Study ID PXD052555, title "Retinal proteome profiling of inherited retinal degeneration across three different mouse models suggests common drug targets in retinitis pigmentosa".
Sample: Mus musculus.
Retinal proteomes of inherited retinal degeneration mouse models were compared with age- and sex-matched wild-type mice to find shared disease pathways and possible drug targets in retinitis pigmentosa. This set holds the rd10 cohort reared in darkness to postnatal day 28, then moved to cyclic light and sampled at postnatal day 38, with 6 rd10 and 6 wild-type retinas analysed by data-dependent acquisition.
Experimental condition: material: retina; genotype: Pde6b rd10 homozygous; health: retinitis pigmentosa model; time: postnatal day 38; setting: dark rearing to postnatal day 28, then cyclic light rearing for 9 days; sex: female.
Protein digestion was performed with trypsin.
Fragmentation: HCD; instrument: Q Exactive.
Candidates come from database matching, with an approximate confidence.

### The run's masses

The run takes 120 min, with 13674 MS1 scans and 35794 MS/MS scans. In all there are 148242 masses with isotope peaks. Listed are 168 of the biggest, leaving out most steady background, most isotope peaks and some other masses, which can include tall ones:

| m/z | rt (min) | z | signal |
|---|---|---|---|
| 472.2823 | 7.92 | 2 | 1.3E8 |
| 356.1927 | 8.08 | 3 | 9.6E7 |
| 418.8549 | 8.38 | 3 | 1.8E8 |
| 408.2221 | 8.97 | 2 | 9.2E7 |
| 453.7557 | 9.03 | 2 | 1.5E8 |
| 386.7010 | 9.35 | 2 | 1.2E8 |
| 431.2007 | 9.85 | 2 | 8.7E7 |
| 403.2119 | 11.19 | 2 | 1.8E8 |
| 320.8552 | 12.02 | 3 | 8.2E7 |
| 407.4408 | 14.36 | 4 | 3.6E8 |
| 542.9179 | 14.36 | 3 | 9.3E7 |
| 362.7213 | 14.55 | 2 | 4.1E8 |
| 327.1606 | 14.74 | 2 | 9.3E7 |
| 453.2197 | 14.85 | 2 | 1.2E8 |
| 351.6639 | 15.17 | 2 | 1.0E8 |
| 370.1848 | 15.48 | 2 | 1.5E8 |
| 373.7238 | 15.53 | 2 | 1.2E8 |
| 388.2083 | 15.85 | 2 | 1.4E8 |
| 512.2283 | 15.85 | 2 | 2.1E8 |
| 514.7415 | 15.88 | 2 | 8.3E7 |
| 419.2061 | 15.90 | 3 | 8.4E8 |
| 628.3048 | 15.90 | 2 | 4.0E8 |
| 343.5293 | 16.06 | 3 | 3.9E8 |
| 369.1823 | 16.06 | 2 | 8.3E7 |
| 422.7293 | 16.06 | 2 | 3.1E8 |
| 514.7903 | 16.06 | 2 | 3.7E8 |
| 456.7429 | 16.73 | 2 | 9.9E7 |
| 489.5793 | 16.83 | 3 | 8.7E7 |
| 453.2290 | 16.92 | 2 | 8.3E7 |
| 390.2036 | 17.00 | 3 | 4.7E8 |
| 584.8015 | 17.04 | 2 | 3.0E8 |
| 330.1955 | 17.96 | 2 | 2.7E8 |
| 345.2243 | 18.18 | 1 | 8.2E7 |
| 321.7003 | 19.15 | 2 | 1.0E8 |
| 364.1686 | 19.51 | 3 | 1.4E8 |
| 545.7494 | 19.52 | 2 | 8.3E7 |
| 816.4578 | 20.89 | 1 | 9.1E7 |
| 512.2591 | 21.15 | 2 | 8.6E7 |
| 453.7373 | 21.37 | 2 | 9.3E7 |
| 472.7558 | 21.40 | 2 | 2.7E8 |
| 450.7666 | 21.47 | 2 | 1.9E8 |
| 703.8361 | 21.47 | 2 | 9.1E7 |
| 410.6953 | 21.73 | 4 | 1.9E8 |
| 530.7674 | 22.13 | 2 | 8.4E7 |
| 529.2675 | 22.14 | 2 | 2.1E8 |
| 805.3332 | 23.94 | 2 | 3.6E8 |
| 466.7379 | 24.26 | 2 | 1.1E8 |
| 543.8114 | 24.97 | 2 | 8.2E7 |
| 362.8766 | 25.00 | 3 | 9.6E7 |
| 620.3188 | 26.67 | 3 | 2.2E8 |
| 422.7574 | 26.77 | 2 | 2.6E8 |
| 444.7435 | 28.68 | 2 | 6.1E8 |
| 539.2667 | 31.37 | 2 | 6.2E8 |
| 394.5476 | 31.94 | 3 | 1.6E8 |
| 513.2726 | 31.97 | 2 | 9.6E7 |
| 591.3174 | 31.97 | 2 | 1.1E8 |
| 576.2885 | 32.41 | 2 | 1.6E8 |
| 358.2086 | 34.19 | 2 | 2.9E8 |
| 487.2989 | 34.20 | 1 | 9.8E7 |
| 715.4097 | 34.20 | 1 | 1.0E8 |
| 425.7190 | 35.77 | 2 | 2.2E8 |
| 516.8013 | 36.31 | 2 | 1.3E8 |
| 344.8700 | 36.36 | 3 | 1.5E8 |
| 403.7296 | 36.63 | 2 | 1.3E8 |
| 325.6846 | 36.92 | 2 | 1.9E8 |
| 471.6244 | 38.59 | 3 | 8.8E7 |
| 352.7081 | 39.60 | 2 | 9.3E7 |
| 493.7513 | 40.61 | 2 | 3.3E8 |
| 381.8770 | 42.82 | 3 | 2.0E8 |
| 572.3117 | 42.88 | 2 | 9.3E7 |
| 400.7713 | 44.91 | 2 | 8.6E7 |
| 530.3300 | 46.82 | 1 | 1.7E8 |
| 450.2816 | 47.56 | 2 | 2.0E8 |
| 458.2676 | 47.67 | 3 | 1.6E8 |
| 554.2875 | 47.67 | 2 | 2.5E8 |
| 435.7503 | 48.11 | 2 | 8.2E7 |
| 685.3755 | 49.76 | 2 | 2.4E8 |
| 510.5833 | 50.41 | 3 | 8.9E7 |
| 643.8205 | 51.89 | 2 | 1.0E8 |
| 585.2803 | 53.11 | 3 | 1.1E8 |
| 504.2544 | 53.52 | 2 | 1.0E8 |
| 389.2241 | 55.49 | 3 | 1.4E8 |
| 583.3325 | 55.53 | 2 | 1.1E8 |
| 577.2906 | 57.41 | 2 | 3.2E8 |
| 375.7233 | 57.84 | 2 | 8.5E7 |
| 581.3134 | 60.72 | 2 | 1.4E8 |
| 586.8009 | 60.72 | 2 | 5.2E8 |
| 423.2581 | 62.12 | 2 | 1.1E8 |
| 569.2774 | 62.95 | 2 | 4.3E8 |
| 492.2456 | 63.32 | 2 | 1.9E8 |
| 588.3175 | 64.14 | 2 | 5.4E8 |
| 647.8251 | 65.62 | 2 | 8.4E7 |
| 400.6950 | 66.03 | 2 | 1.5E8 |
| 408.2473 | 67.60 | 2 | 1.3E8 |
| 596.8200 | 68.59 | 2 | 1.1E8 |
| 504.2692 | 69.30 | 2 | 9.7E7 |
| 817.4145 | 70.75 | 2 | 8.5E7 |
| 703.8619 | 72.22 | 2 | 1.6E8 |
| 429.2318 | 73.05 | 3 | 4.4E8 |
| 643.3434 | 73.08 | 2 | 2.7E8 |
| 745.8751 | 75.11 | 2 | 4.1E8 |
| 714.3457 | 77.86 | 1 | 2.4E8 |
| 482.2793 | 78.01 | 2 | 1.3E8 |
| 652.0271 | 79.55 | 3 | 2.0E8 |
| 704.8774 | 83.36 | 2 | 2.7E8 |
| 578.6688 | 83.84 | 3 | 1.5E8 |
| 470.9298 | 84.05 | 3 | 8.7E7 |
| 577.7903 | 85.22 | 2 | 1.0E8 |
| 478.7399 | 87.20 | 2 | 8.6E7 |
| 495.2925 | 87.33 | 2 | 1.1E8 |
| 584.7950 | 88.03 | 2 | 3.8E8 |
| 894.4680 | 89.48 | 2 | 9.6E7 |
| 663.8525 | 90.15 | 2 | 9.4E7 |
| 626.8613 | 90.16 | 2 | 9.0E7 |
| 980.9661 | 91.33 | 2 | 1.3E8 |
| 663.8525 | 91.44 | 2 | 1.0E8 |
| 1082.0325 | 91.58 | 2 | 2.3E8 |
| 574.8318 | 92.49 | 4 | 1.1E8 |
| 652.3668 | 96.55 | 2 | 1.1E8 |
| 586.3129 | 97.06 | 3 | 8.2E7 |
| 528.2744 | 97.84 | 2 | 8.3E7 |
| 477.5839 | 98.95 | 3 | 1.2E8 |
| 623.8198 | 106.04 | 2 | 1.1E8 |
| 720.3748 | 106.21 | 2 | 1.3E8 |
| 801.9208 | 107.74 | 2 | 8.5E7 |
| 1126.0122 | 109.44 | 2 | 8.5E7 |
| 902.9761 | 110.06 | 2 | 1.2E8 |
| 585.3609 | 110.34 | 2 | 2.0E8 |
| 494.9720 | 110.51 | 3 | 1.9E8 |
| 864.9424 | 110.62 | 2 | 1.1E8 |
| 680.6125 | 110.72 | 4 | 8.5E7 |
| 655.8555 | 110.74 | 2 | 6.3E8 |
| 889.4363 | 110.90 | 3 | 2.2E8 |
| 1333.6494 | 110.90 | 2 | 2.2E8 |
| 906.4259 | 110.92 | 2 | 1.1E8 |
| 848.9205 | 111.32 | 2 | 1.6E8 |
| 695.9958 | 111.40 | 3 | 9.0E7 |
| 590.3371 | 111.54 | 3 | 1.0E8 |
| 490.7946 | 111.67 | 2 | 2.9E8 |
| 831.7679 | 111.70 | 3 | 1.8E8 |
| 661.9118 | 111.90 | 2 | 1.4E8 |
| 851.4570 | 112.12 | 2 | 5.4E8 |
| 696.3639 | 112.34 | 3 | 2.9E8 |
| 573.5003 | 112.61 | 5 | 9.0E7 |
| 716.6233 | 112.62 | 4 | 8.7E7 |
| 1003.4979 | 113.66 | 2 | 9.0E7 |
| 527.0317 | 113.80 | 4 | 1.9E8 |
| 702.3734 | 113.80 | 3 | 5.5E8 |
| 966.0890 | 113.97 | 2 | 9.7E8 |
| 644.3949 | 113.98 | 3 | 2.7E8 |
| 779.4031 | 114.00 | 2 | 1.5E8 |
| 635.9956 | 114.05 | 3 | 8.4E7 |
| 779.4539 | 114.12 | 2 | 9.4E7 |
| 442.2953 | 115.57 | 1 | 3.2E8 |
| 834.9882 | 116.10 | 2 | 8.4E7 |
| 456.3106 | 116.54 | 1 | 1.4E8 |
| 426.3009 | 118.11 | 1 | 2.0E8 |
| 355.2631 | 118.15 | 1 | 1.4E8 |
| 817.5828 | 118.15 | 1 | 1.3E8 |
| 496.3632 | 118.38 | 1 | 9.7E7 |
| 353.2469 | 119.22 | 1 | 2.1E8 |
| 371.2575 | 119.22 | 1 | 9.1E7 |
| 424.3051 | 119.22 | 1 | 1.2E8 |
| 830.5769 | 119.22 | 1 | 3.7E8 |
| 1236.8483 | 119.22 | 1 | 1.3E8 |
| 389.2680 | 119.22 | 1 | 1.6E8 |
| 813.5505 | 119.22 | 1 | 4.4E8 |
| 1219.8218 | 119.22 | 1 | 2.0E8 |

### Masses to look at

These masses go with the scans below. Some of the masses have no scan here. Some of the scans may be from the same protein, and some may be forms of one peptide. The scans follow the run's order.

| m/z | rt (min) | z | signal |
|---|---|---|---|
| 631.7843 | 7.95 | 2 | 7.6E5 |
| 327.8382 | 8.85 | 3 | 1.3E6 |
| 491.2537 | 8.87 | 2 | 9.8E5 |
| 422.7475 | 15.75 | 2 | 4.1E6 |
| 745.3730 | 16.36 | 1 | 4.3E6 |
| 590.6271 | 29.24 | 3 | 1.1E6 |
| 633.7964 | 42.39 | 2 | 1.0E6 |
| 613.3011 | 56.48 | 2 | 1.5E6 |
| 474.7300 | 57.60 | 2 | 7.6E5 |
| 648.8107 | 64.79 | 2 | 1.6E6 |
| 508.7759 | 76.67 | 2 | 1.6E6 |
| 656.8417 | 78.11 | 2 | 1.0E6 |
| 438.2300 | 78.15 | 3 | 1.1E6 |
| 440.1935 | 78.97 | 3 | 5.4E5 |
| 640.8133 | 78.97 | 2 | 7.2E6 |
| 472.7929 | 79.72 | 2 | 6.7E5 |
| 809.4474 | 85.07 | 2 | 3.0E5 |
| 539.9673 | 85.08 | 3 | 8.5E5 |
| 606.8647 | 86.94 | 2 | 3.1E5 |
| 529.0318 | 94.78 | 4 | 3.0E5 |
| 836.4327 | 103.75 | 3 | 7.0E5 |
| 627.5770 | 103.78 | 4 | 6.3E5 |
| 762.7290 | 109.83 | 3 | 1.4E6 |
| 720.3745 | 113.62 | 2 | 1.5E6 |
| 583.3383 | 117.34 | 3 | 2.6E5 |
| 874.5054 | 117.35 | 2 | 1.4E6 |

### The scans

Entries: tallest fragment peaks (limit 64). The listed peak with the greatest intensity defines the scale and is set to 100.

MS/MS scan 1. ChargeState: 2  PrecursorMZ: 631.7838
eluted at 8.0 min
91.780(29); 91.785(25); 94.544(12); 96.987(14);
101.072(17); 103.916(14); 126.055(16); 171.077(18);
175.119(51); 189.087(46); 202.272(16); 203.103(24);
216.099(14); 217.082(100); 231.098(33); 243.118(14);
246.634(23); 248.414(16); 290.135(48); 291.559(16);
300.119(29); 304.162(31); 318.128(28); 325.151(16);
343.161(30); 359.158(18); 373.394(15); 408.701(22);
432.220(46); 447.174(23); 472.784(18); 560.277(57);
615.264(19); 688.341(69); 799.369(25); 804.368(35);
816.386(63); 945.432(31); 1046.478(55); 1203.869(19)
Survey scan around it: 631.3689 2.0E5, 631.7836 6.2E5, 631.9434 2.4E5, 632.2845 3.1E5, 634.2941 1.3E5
Peaks accounted for: {"101.072": "Q immonium", "175.119": "y1", "189.087": "a2", "203.103": "internal-ET-CO", "217.082": "b2", "231.098": "internal-ET", "290.135": "a3", "300.119": "b3-H2O", "304.162": "y2", "318.128": "b3", "359.158": "internal-TEQ", "408.701": "y6 2+", "432.220": "y3", "447.174": "b4", "560.277": "y4", "688.341": "y5", "799.369": "y6-NH3", "816.386": "y6", "945.432": "y7", "1046.478": "y8"}
Proposed sequence: SETEQQQQER, 0.99

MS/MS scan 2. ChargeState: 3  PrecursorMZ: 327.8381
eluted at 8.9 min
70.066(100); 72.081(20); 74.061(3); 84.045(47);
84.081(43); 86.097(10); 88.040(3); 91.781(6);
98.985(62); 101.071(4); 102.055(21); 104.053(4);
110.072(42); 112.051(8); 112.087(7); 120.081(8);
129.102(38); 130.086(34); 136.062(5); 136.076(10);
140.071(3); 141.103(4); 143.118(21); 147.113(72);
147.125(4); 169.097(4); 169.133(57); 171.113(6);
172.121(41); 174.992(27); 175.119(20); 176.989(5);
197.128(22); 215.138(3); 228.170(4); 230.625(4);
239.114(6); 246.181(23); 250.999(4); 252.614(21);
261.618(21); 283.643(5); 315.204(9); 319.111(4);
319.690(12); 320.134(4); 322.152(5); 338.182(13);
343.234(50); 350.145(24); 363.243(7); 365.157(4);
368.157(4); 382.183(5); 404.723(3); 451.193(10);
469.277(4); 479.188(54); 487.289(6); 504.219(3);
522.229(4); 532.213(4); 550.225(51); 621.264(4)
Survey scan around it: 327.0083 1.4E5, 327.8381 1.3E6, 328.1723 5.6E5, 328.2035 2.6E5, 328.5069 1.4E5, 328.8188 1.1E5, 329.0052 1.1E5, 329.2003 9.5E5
Peaks accounted for: {"70.066": "P immonium", "72.081": "V immonium", "74.061": "y1 2+", "84.045": "E-H2O immonium", "84.081": "K-NH3 immonium", "102.055": "a1", "110.072": "H immonium", "129.102": "y1-H2O", "130.086": "y1-NH3", "141.103": "internal-AP-CO", "147.113": "y1", "169.097": "internal-AP", "169.133": "internal-PV-CO", "172.121": "y3 2+", "197.128": "internal-PV", "228.170": "y2-H2O", "239.114": "internal-TH", "246.181": "y2", "343.234": "y3", "350.145": "b3-H2O", "368.157": "b3", "479.188": "b4-H2O", "550.225": "b5-H2O", "621.264": "b6-H2O"}
Proposed sequence: ETHEAAPVK, 0.90

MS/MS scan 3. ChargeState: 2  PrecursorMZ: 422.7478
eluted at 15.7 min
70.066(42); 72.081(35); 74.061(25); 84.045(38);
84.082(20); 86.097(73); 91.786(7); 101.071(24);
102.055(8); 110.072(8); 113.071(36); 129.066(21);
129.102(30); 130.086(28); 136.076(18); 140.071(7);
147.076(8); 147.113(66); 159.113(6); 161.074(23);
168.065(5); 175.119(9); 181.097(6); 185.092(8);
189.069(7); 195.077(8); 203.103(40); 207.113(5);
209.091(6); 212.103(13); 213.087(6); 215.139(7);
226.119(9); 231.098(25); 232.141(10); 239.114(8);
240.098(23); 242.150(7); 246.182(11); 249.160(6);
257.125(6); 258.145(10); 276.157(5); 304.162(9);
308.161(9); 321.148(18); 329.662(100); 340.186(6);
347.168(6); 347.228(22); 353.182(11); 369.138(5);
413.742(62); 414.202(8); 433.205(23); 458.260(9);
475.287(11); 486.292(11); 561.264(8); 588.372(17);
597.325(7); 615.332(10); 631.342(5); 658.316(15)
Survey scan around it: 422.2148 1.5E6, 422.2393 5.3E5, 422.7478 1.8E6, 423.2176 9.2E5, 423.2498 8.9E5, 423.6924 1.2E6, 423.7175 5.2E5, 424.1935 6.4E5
Peaks accounted for: {"72.081": "V immonium", "74.061": "T immonium", "84.045": "Q-NH3 immonium", "84.082": "K-NH3 immonium", "86.097": "L/I immonium", "101.071": "a1", "129.102": "y1-H2O", "130.086": "y1-NH3", "147.113": "y1", "239.114": "b2-H2O", "240.098": "b2-NH3", "246.182": "y2", "257.125": "b2", "347.228": "y3", "353.182": "b3-NH3", "413.742": "precursor-H2O 2+", "458.260": "y4-NH3", "475.287": "y4", "588.372": "y5"}
Proposed sequence: QQLQTVK, 0.99

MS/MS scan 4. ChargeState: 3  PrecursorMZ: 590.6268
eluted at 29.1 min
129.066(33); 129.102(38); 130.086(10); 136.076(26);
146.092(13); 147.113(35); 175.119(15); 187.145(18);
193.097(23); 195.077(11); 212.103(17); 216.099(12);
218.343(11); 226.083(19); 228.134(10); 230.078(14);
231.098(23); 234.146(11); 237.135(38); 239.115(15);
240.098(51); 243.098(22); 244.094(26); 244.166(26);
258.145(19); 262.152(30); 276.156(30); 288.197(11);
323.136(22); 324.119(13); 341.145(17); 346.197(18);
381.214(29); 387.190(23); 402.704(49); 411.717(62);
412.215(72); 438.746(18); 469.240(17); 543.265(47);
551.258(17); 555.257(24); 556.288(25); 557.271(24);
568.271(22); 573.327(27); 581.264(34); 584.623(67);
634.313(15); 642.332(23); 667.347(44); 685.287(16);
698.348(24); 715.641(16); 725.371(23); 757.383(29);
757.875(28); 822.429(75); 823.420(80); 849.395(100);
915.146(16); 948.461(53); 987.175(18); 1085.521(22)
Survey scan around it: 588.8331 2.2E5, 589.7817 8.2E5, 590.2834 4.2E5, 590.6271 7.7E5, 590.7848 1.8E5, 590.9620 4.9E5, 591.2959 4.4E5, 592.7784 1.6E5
Peaks accounted for: {"129.102": "y1-H2O", "130.086": "y1-NH3", "147.113": "y1", "216.099": "internal-SQ", "231.098": "internal-TE", "237.135": "internal-VH", "239.115": "b2-H2O", "240.098": "b2-NH3", "258.145": "y2-H2O", "276.156": "y2", "341.145": "b3-NH3", "387.190": "y3-H2O", "402.704": "b7-H2O 2+", "543.265": "y9 2+", "568.271": "b5-H2O", "584.623": "precursor-H2O 3+", "634.313": "y5", "642.332": "y11 2+", "667.347": "b6-H2O", "698.348": "y12-NH3 2+", "757.383": "y13 2+", "849.395": "y7", "948.461": "y8", "1085.521": "y9"}
Proposed sequence: QQTEVVHVSQTQEEK, 0.99

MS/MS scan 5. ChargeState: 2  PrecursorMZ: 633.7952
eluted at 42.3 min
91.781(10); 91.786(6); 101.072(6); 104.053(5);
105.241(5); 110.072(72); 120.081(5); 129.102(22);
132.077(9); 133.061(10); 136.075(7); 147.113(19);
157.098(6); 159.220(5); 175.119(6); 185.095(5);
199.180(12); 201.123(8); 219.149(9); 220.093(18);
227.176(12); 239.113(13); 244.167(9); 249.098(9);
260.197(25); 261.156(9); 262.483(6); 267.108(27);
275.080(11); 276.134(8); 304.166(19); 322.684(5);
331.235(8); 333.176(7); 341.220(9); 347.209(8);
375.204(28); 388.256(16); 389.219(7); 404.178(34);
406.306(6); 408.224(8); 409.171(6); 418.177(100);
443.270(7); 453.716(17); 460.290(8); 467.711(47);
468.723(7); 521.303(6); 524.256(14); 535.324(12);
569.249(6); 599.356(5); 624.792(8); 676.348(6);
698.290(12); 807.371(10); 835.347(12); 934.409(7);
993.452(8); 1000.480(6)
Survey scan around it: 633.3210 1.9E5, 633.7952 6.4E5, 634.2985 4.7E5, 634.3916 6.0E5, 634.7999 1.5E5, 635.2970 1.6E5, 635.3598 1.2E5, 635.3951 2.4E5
Peaks accounted for: {"110.072": "H immonium", "133.061": "y1", "201.123": "internal-IS", "220.093": "y2", "239.113": "a2", "249.098": "b2-H2O", "267.108": "b2", "333.176": "y3", "409.171": "b7-H2O 2+", "418.177": "b7 2+", "467.711": "b8 2+", "524.256": "b9 2+", "624.792": "precursor-H2O 2+", "698.290": "b6", "835.347": "b7", "934.409": "b8", "1000.480": "y9"}
Proposed sequence: HETWSGHVISN, 0.98

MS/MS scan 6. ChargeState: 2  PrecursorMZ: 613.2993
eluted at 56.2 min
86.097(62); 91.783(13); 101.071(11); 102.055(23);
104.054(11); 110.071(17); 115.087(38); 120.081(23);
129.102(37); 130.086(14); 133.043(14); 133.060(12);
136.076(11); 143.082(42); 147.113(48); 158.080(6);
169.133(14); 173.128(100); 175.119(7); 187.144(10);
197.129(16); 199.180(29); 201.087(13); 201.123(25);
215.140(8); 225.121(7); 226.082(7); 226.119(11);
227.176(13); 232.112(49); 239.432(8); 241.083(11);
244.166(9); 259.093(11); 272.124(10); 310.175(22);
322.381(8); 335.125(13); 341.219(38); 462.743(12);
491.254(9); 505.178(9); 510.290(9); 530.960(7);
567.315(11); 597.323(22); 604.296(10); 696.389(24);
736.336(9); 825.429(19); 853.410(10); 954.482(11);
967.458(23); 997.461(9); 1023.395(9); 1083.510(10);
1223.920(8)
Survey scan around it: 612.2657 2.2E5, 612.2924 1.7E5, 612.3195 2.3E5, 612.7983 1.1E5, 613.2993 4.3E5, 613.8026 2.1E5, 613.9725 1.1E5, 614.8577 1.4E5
Peaks accounted for: {"86.097": "L/I immonium", "102.055": "E immonium", "115.087": "a2", "129.102": "y1-H2O", "130.086": "y1-NH3", "136.076": "Y immonium", "143.082": "b2", "147.113": "y1", "272.124": "b3", "310.175": "y2", "510.290": "y4", "597.323": "y5", "604.296": "precursor-H2O 2+", "696.389": "y6", "825.429": "y7", "954.482": "y8", "1083.510": "y9"}
Proposed sequence: AAEEEVSSLYK, 0.99

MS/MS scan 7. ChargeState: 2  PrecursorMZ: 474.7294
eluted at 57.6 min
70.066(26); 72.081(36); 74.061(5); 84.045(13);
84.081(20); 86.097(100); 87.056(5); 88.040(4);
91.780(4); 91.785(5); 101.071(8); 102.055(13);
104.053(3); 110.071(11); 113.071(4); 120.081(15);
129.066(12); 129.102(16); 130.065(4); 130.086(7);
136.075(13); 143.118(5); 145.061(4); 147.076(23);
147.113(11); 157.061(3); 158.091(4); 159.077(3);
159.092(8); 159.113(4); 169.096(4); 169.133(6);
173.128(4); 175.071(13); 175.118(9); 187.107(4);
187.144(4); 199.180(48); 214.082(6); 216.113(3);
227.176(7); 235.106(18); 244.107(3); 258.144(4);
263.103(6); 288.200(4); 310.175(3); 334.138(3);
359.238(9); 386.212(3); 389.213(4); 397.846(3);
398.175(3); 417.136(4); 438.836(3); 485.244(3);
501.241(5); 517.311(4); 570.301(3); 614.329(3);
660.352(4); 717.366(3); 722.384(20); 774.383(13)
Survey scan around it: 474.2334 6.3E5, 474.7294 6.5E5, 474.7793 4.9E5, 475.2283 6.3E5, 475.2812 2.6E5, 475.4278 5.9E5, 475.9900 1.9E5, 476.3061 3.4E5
Peaks accounted for: {"86.097": "L/I immonium", "88.040": "D immonium", "147.076": "a2", "157.061": "b2-H2O", "158.091": "y1-NH3", "159.092": "W immonium", "175.071": "b2", "175.118": "y1", "214.082": "b3-H2O", "288.200": "y2", "359.238": "y3", "717.366": "y6", "774.383": "y7"}
Proposed sequence: SSGGWDALR, 0.99

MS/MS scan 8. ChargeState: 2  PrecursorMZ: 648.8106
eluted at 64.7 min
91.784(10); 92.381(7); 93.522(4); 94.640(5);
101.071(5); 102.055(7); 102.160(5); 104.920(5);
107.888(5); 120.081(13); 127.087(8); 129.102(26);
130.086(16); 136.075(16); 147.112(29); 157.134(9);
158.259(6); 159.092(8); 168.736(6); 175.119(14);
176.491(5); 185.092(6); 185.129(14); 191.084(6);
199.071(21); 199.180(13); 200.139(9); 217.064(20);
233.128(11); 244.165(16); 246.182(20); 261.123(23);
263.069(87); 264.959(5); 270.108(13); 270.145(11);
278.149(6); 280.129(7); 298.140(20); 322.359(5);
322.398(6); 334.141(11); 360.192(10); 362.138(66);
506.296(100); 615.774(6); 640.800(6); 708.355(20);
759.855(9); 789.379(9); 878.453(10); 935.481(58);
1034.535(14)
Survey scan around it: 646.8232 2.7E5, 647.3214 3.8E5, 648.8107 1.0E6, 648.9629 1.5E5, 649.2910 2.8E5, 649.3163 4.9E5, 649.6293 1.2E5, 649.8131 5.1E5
Peaks accounted for: {"129.102": "y1-H2O", "130.086": "y1-NH3", "136.075": "Y immonium", "147.112": "y1", "199.071": "b2-CH4SO", "233.128": "internal-PY-CO", "246.182": "y2", "261.123": "internal-PY", "263.069": "b2", "298.140": "b3-CH4SO", "334.141": "a3", "360.192": "internal-PYV", "362.138": "b3", "506.296": "y4", "708.355": "y6", "878.453": "y8", "935.481": "y9"}
Proposed sequence: M[Oxidation]DVGGLSDPYVK, 0.99

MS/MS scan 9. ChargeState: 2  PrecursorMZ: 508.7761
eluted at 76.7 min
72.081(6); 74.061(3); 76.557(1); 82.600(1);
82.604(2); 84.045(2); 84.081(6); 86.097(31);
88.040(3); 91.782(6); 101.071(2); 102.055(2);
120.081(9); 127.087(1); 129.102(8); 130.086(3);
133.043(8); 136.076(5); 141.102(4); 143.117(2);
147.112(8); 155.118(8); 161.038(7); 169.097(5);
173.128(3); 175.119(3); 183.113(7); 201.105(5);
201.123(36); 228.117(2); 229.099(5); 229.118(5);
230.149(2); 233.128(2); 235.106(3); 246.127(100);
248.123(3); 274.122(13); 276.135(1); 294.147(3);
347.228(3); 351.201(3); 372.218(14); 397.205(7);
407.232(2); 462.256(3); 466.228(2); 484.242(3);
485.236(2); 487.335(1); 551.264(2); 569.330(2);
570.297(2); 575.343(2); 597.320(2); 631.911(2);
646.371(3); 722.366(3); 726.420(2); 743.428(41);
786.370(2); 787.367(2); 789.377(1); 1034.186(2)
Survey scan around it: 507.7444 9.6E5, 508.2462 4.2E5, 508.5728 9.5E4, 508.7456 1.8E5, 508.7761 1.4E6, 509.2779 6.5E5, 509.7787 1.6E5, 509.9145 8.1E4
Peaks accounted for: {"84.081": "K-NH3 immonium", "86.097": "L/I immonium", "88.040": "D immonium", "129.102": "y1-H2O", "130.086": "y1-NH3", "133.043": "a1", "141.102": "internal-PA-CO", "147.112": "y1", "169.097": "internal-PA", "173.128": "internal-SL-CO", "183.113": "internal-SL-H2O", "201.123": "internal-SL", "229.118": "internal-LD", "246.127": "a2", "274.122": "b2", "347.228": "y3", "372.218": "y7 2+", "397.205": "internal-PALD", "462.256": "y4", "484.242": "internal-PALDS", "575.343": "y5", "597.320": "internal-PALDSL", "646.371": "y6", "743.428": "y7"}
Proposed sequence: C[Carbamidomethyl]IPALDSLK, 0.99

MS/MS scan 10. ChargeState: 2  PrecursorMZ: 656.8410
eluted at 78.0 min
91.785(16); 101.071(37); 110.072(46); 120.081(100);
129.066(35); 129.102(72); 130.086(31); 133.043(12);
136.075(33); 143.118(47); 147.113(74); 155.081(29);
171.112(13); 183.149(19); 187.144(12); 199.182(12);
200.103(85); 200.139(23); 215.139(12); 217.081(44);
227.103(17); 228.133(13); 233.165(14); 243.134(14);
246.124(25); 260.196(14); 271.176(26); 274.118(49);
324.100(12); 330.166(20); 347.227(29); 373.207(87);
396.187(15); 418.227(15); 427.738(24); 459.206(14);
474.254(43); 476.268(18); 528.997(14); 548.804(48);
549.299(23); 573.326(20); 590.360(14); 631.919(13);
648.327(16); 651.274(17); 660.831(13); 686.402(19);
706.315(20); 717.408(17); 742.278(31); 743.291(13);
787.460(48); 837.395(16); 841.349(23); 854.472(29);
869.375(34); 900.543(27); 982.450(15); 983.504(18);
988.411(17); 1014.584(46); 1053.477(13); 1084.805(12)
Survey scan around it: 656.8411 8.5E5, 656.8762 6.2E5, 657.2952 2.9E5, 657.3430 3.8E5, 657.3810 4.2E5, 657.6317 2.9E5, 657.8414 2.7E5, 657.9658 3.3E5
Peaks accounted for: {"101.071": "Q immonium", "110.072": "H immonium", "129.102": "y1-H2O", "130.086": "y1-NH3", "147.113": "y1", "217.081": "b2", "260.196": "y2", "330.166": "b3", "347.227": "y3", "427.738": "y7 2+", "459.206": "b4", "476.268": "y4", "548.804": "y9 2+", "648.327": "precursor-NH3 2+", "706.315": "b6-H2O", "717.408": "y6", "837.395": "b7", "854.472": "y7", "983.504": "y8", "1053.477": "b9"}
Proposed sequence: TDLEHQIESLK, 0.99
Probably mixed in: GAAVNLTLVTPEK, charge 2, m/z 656.88; its peaks: b2 129.066, b3 200.103, y3 373.207, y4 474.254, y5 573.326, y6 686.402, y9 1014.584

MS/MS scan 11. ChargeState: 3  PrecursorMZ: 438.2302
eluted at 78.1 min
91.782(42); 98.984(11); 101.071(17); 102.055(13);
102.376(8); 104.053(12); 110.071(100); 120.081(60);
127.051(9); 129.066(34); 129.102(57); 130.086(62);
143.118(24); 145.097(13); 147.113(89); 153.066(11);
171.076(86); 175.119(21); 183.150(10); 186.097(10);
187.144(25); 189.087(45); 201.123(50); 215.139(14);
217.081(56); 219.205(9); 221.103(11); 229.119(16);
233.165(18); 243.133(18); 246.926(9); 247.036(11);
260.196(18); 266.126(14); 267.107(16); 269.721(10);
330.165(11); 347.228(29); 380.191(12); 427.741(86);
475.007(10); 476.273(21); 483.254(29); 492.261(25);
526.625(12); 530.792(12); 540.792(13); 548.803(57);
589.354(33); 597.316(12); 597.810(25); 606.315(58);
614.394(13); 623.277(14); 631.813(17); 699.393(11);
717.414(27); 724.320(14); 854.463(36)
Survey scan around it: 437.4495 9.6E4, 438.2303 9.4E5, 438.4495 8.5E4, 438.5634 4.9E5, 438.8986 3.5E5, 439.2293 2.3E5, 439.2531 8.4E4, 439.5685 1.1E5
Same neutral mass as scan 10, at another charge and at about the same time. The peaks in common include scan 10's y1, y2, y3, y4, y6, y7, y7 2+ and y9 2+.
Peaks accounted for: {"101.071": "Q immonium", "102.055": "E immonium", "110.071": "H immonium", "129.102": "y1-H2O", "130.086": "y1-NH3", "147.113": "y1", "189.087": "a2", "201.123": "internal-SL", "215.139": "internal-LE-CO", "217.081": "b2", "229.119": "internal-DL", "243.133": "internal-LE", "260.196": "y2", "266.126": "internal-HQ", "267.107": "internal-EH", "330.165": "b3", "347.228": "y3", "380.191": "internal-LEH", "427.741": "y7 2+", "476.273": "y4", "483.254": "y8-H2O 2+", "492.261": "y8 2+", "548.803": "y9 2+", "589.354": "y5", "597.316": "y10-H2O 2+", "597.810": "y10-NH3 2+", "606.315": "y10 2+", "717.414": "y6", "724.320": "b6", "854.463": "y7"}
Proposed sequence: TDLEHQIESLK, 0.99

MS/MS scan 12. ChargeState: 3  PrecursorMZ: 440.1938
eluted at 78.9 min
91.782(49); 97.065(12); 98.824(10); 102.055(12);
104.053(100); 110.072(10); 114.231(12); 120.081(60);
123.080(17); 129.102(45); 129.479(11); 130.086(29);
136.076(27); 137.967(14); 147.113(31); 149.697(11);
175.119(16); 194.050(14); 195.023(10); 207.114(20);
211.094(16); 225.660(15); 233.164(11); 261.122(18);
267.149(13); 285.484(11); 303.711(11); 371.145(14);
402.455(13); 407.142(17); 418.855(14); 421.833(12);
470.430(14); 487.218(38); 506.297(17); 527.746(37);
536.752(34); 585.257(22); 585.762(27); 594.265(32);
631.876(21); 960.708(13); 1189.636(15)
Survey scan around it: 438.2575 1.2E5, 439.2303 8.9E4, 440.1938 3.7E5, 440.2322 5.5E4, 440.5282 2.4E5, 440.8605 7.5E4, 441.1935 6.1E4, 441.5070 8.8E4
Peaks accounted for: {"104.053": "M immonium", "129.102": "y1-H2O", "130.086": "y1-NH3", "136.076": "Y immonium", "147.113": "y1", "261.122": "internal-PY", "487.218": "y9 2+", "506.297": "y4", "527.746": "y10-H2O 2+", "536.752": "y10 2+", "585.257": "y11-H2O 2+", "585.762": "y11-H2O 2+ M+1", "594.265": "y11 2+"}
Proposed sequence: MDVGGLSDPYVK + a calcium ion in place of two protons (+37.947 Da) (site open), 0.40

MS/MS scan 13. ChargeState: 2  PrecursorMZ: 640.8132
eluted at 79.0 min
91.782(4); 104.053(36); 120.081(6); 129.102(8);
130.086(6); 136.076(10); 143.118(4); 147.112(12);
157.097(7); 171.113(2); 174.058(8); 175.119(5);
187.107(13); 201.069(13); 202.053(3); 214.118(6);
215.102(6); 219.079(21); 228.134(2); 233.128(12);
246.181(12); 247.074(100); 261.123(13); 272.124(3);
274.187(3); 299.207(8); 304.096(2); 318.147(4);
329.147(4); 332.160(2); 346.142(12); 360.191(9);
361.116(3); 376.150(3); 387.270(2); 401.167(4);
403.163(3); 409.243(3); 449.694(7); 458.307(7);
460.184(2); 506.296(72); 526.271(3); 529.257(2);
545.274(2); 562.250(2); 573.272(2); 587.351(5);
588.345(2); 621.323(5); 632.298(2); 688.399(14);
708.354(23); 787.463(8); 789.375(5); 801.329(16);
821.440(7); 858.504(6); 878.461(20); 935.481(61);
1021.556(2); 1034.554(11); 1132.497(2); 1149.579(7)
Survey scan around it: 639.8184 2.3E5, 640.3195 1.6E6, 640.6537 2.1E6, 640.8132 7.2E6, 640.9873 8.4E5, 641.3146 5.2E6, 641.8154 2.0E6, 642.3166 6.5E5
Compared with scan 8, the neutral mass is about 15.99 Da lighter. The peaks in common include scan 8's y1, y2, y4, y6, y8 and y9. Shifted by that mass: that scan's b2 to 247.074, b3 to 346.142.
Peaks accounted for: {"104.053": "M immonium", "129.102": "y1-H2O", "130.086": "y1-NH3", "136.076": "Y immonium", "143.118": "internal-GL-CO", "147.112": "y1", "157.097": "internal-VG", "171.113": "internal-GL", "187.107": "internal-DV-CO", "214.118": "internal-VGG", "215.102": "internal-DV", "219.079": "a2", "228.134": "internal-GGL", "233.128": "internal-PY-CO", "246.181": "y2", "247.074": "b2", "261.123": "internal-PY", "272.124": "internal-DVG", "318.147": "a3", "329.147": "internal-DVGG", "346.142": "b3", "360.191": "internal-PYV", "376.150": "internal-DPY", "403.163": "b4", "409.243": "y3", "460.184": "b5", "506.296": "y4", "545.274": "a6", "573.272": "b6", "621.323": "y5", "632.298": "precursor-NH3 2+", "708.354": "y6", "821.440": "y7", "878.461": "y8", "935.481": "y9", "1034.554": "y10", "1149.579": "y11"}
Proposed sequence: MDVGGLSDPYVK, 0.99
Probably mixed in: RPSANC[Carbamidomethyl]DPYAVTEAIVR, charge 3, m/z 640.32; its peaks: y1 175.119, y2 274.187, y3 387.270, y4 458.307, b5 526.271, y5 587.351, y6 688.399, y7 787.463, b7 801.329, y8 858.504

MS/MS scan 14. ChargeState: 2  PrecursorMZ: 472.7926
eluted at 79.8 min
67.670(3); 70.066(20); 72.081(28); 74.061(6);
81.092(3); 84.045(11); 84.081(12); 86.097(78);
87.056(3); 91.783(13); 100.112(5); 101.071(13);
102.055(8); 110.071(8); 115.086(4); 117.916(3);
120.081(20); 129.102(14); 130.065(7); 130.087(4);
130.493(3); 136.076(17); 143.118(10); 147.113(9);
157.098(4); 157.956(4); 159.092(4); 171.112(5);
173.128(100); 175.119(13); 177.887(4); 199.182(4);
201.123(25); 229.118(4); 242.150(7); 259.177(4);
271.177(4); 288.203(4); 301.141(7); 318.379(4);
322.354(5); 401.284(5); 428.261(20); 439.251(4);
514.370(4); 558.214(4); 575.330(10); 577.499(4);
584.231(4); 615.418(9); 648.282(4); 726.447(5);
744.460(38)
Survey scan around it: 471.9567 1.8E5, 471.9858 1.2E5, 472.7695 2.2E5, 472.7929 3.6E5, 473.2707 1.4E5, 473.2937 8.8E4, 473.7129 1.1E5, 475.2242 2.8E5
Peaks accounted for: {"72.081": "V immonium", "74.061": "a1", "84.045": "E-H2O immonium", "86.097": "L/I immonium", "102.055": "E immonium", "173.128": "a2", "175.119": "y1", "201.123": "b2", "229.118": "internal-VE", "271.177": "y2-NH3", "288.203": "y2", "401.284": "y3", "514.370": "y4", "615.418": "y5", "726.447": "y6-H2O", "744.460": "y6"}
Proposed sequence: TVETLLLR, 0.99

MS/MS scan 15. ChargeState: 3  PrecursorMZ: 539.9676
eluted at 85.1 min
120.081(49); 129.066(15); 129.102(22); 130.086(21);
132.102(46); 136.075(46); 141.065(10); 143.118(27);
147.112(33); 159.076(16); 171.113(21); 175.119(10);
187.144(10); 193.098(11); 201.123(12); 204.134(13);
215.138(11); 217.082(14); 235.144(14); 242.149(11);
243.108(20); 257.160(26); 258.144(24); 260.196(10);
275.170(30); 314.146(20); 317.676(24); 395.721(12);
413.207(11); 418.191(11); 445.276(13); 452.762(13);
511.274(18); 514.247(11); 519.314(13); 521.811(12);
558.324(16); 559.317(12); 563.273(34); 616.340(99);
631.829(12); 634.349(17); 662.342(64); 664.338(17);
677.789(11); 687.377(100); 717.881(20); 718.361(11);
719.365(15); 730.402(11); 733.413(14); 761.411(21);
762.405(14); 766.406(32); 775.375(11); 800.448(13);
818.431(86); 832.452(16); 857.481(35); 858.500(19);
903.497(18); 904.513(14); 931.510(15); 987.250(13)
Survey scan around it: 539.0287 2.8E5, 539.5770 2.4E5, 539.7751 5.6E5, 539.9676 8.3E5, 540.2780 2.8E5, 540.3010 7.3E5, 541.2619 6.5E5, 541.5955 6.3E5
Peaks accounted for: {"129.066": "internal-AG", "129.102": "y1-H2O", "130.086": "y1-NH3", "136.075": "Y immonium", "143.118": "internal-GL-CO", "147.112": "y1", "171.113": "internal-GL", "242.149": "internal-GLA", "243.108": "internal-AGN", "257.160": "y2-H2O", "258.144": "y2-NH3", "275.170": "y2", "314.146": "internal-AGNA", "445.276": "y4", "559.317": "y5", "563.273": "b4", "616.340": "y6", "634.349": "a5", "662.342": "b5", "687.377": "y7", "733.413": "a6", "761.411": "b6", "818.431": "b7", "857.481": "y9", "931.510": "b8"}
Proposed sequence: GRWYVVGLAGNAVQK, 0.99

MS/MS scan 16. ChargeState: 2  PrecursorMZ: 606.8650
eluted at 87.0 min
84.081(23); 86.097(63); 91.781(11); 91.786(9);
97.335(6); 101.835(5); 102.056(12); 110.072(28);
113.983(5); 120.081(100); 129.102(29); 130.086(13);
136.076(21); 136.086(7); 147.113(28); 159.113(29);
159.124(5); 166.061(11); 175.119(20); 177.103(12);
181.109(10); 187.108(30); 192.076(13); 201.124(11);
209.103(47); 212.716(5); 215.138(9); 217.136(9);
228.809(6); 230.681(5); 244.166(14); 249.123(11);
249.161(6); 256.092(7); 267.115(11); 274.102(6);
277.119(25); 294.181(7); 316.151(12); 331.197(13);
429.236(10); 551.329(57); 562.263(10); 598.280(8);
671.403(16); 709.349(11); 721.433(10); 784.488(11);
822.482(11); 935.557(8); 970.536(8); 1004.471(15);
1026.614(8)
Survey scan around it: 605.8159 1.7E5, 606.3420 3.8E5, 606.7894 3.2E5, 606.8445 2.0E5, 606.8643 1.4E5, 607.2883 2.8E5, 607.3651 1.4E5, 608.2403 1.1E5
Peaks accounted for: {"84.081": "K-NH3 immonium", "86.097": "L/I immonium", "102.056": "E immonium", "129.102": "y1-H2O", "130.086": "y1-NH3", "147.113": "y1", "159.113": "a2", "187.108": "b2", "244.166": "y2", "316.151": "b3", "331.197": "y3", "429.236": "b4", "671.403": "y6", "784.488": "y7", "1026.614": "y9"}
Proposed sequence: SVELIIQVSPK, 0.99

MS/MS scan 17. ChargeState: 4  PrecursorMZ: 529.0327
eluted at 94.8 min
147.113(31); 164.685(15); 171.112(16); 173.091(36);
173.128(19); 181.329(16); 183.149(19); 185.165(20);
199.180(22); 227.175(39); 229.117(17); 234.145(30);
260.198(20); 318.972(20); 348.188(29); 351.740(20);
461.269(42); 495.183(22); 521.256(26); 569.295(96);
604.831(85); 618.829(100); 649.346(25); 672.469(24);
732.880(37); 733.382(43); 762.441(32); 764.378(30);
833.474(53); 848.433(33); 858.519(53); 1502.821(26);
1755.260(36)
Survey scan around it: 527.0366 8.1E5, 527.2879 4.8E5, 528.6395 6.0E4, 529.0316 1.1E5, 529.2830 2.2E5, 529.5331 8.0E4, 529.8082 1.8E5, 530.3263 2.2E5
Peaks accounted for: {"147.113": "y1", "234.145": "y2", "348.188": "y3", "461.269": "y4", "569.295": "b9 2+", "618.829": "b10 2+", "649.346": "y6", "732.880": "b12 2+", "733.382": "b12 2+ M+1", "764.378": "y7"}
Proposed sequence: TYRDFRLQGVLDSTLNSK, 0.90

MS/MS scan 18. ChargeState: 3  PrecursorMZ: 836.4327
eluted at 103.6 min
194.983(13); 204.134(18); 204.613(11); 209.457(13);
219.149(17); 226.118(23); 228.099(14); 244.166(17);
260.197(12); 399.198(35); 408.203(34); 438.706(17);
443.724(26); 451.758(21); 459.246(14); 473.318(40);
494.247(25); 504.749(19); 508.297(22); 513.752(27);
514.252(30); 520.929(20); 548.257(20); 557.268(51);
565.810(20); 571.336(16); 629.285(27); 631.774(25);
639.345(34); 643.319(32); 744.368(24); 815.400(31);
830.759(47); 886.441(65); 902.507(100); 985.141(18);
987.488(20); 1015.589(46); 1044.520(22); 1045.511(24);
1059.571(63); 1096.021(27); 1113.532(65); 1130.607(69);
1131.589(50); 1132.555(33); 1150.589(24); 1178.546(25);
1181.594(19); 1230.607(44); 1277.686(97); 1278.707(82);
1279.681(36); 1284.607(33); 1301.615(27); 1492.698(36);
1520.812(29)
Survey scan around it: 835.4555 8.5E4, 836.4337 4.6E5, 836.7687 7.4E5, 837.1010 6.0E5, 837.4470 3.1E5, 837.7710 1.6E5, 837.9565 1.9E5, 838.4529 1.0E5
Peaks accounted for: {"204.134": "y2", "399.198": "b9-H2O 2+", "408.203": "b9 2+", "443.724": "b10 2+", "451.758": "y8 2+", "473.318": "y4", "494.247": "b11 2+", "508.297": "y9 2+", "513.752": "b12-H2O 2+", "514.252": "b12-NH3 2+", "557.268": "b13-H2O 2+", "565.810": "y10 2+", "639.345": "y11 2+", "643.319": "b7", "744.368": "b8", "815.400": "b9", "830.759": "precursor-NH3 3+", "886.441": "b10", "902.507": "y8", "987.488": "b11", "1015.589": "y9", "1044.520": "b12", "1096.021": "b22 2+", "1113.532": "b13-H2O", "1130.607": "y10", "1230.607": "b14", "1277.686": "y11", "1492.698": "b16", "1520.812": "y14"}
Proposed sequence: RGTGGVDTAATGSVFDISNLDRLGK, 0.99

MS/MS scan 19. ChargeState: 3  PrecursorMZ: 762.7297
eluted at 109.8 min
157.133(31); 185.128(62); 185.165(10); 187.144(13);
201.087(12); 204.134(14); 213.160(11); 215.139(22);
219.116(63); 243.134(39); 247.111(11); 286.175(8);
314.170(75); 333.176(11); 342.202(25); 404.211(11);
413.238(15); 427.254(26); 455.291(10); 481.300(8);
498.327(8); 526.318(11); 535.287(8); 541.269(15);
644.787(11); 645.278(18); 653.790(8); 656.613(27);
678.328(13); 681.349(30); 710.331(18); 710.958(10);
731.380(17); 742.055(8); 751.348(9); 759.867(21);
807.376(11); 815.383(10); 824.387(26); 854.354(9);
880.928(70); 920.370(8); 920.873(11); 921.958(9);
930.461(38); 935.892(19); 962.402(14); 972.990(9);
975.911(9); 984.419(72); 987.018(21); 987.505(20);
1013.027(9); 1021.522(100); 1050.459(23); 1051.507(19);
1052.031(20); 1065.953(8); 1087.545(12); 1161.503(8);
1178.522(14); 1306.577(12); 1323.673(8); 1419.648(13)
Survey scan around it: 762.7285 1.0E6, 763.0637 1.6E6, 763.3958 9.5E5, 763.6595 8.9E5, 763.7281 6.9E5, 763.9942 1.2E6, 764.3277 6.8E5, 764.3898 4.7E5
Peaks accounted for: {"157.133": "a2", "185.128": "b2", "185.165": "internal-LV-CO", "201.087": "internal-AE", "204.134": "y2", "213.160": "internal-LV", "215.139": "internal-EL-CO", "243.134": "internal-EL", "286.175": "a3", "314.170": "b3", "333.176": "y3", "342.202": "internal-ELV", "404.211": "y4", "413.238": "internal-AELV", "427.254": "b4", "498.327": "a5", "526.318": "b5", "541.269": "y5", "644.787": "y11-H2O 2+", "645.278": "y11-NH3 2+", "653.790": "y11 2+", "678.328": "y6", "710.331": "y12 2+", "751.348": "y13-NH3 2+", "759.867": "y13 2+", "807.376": "y7", "815.383": "y14-H2O 2+", "824.387": "y14 2+", "880.928": "y15 2+", "921.958": "y16-NH3 2+", "930.461": "y16 2+", "987.018": "y17 2+", "1050.459": "y9", "1161.503": "y10-NH3", "1178.522": "y10", "1306.577": "y11", "1419.648": "y12"}
Proposed sequence: LAELVIEVLQQNEEHHAEGK, 0.99

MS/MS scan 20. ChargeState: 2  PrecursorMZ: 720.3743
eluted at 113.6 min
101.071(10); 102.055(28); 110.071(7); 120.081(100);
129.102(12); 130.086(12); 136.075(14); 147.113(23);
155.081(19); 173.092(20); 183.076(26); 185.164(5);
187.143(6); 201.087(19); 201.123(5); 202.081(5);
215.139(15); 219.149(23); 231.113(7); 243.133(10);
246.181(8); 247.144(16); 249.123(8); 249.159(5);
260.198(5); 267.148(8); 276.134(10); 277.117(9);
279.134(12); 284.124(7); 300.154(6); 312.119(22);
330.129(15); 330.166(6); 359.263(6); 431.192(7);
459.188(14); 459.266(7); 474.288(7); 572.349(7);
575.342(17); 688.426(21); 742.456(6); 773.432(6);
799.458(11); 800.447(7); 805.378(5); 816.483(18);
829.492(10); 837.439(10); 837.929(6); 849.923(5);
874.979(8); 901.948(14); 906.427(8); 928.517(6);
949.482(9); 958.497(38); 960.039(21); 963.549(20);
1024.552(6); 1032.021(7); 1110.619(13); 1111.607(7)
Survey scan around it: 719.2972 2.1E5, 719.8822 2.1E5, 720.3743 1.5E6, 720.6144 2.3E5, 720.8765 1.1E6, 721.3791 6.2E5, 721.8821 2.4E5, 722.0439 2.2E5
Peaks accounted for: {"101.071": "Q immonium", "102.055": "a1", "120.081": "F immonium", "129.102": "y1-H2O", "130.086": "y1-NH3", "147.113": "y1", "173.092": "a2", "183.076": "b2-H2O", "187.143": "internal-LT-CO", "201.087": "b2", "215.139": "internal-LT", "246.181": "y2", "249.123": "internal-EF-CO", "276.134": "internal-FQ", "277.117": "internal-EF", "312.119": "b3-H2O", "330.129": "b3", "330.166": "internal-LTD", "359.263": "y3", "459.188": "b4-H2O", "474.288": "y4", "575.342": "y5", "688.426": "y6", "799.458": "y7-NH3", "816.483": "y7", "963.549": "y8", "1110.619": "y9"}
Proposed sequence: EAEFFQLTDLVK, 0.99

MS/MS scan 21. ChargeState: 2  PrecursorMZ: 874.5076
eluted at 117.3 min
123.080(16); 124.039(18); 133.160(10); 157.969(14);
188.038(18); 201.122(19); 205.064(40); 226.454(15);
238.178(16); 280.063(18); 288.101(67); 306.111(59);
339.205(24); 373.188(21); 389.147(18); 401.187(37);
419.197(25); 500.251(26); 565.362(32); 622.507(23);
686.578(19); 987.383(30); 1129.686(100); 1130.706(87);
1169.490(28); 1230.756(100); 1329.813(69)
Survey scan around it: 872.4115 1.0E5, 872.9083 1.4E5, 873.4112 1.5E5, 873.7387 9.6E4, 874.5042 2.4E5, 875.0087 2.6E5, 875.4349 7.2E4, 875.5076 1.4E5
Peaks accounted for: {"201.122": "internal-VT", "205.064": "b2", "288.101": "b3-H2O", "306.111": "b3", "339.205": "internal-PLQ", "401.187": "b4-H2O", "419.197": "b4", "500.251": "b5-H2O", "565.362": "y10 2+", "1129.686": "y10", "1230.756": "y11", "1329.813": "y12"}
Proposed sequence: GM[Oxidation]TLVTPLQLLLFASK, 0.90

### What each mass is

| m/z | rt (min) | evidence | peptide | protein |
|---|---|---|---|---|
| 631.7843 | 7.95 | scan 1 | SETEQQQQER | Bfsp2 |
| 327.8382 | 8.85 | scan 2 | ETHEAAPVK | Hk2 |
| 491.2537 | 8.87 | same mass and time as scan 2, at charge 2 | ETHEAAPVK | Hk2 |
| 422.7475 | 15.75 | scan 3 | QQLQTVK | Cadps |
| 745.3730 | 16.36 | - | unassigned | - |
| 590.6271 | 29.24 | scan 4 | QQTEVVHVSQTQEEK | Bfsp2 |
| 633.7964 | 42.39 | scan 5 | HETWSGHVISN | Carhsp1 |
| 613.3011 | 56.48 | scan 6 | AAEEEVSSLYK | Bfsp2 |
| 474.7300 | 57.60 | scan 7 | SSGGWDALR | Bfsp2 |
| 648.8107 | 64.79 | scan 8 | M[Oxidation]DVGGLSDPYVK | Syt1 (or a close relative) |
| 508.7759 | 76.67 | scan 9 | C[Carbamidomethyl]IPALDSLK | Hspd1 |
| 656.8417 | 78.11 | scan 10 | TDLEHQIESLK | Bfsp2 |
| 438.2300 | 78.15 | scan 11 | TDLEHQIESLK | Bfsp2 |
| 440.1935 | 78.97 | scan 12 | MDVGGLSDPYVK plus a calcium ion in place of two protons (+37.947 Da), site not determined (only a guess) | Syt1 (or a close relative), if the peptide is right |
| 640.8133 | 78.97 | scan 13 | MDVGGLSDPYVK | Syt1 (or a close relative) |
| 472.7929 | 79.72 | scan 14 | TVETLLLR | Acad9 |
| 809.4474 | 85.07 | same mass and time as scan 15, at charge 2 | GRWYVVGLAGNAVQK | Lcn2 |
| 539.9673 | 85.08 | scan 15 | GRWYVVGLAGNAVQK | Lcn2 |
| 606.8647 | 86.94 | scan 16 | SVELIIQVSPK | Vcam1 |
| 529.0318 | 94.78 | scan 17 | TYRDFRLQGVLDSTLNSK | Cadps |
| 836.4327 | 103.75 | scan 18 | RGTGGVDTAATGSVFDISNLDRLGK | Ckmt1 |
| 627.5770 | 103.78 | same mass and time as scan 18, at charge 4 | RGTGGVDTAATGSVFDISNLDRLGK | Ckmt1 |
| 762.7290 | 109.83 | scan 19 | LAELVIEVLQQNEEHHAEGK | a variant or close relative of Cadps |
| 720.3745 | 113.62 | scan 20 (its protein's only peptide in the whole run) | EAEFFQLTDLVK | Kctd8 (rests on one peptide) |
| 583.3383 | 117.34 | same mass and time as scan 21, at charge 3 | GM[Oxidation]TLVTPLQLLLFASK | Dhx9 |
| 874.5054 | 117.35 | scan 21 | GM[Oxidation]TLVTPLQLLLFASK | Dhx9 |

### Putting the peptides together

- Scans 1, 4, 6, 7, 10 and 11: 5 peptides of Phakinin (Bfsp2, Q6NVD9). These scans cover residues 147-155, 202-212, 222-232, 299-313 and 380-389 of its 416 residues.
- Scans 3, 17 and 19: 3 peptides of Calcium-dependent secretion activator 1 (Cadps, Q80TJ1) or of its close relatives.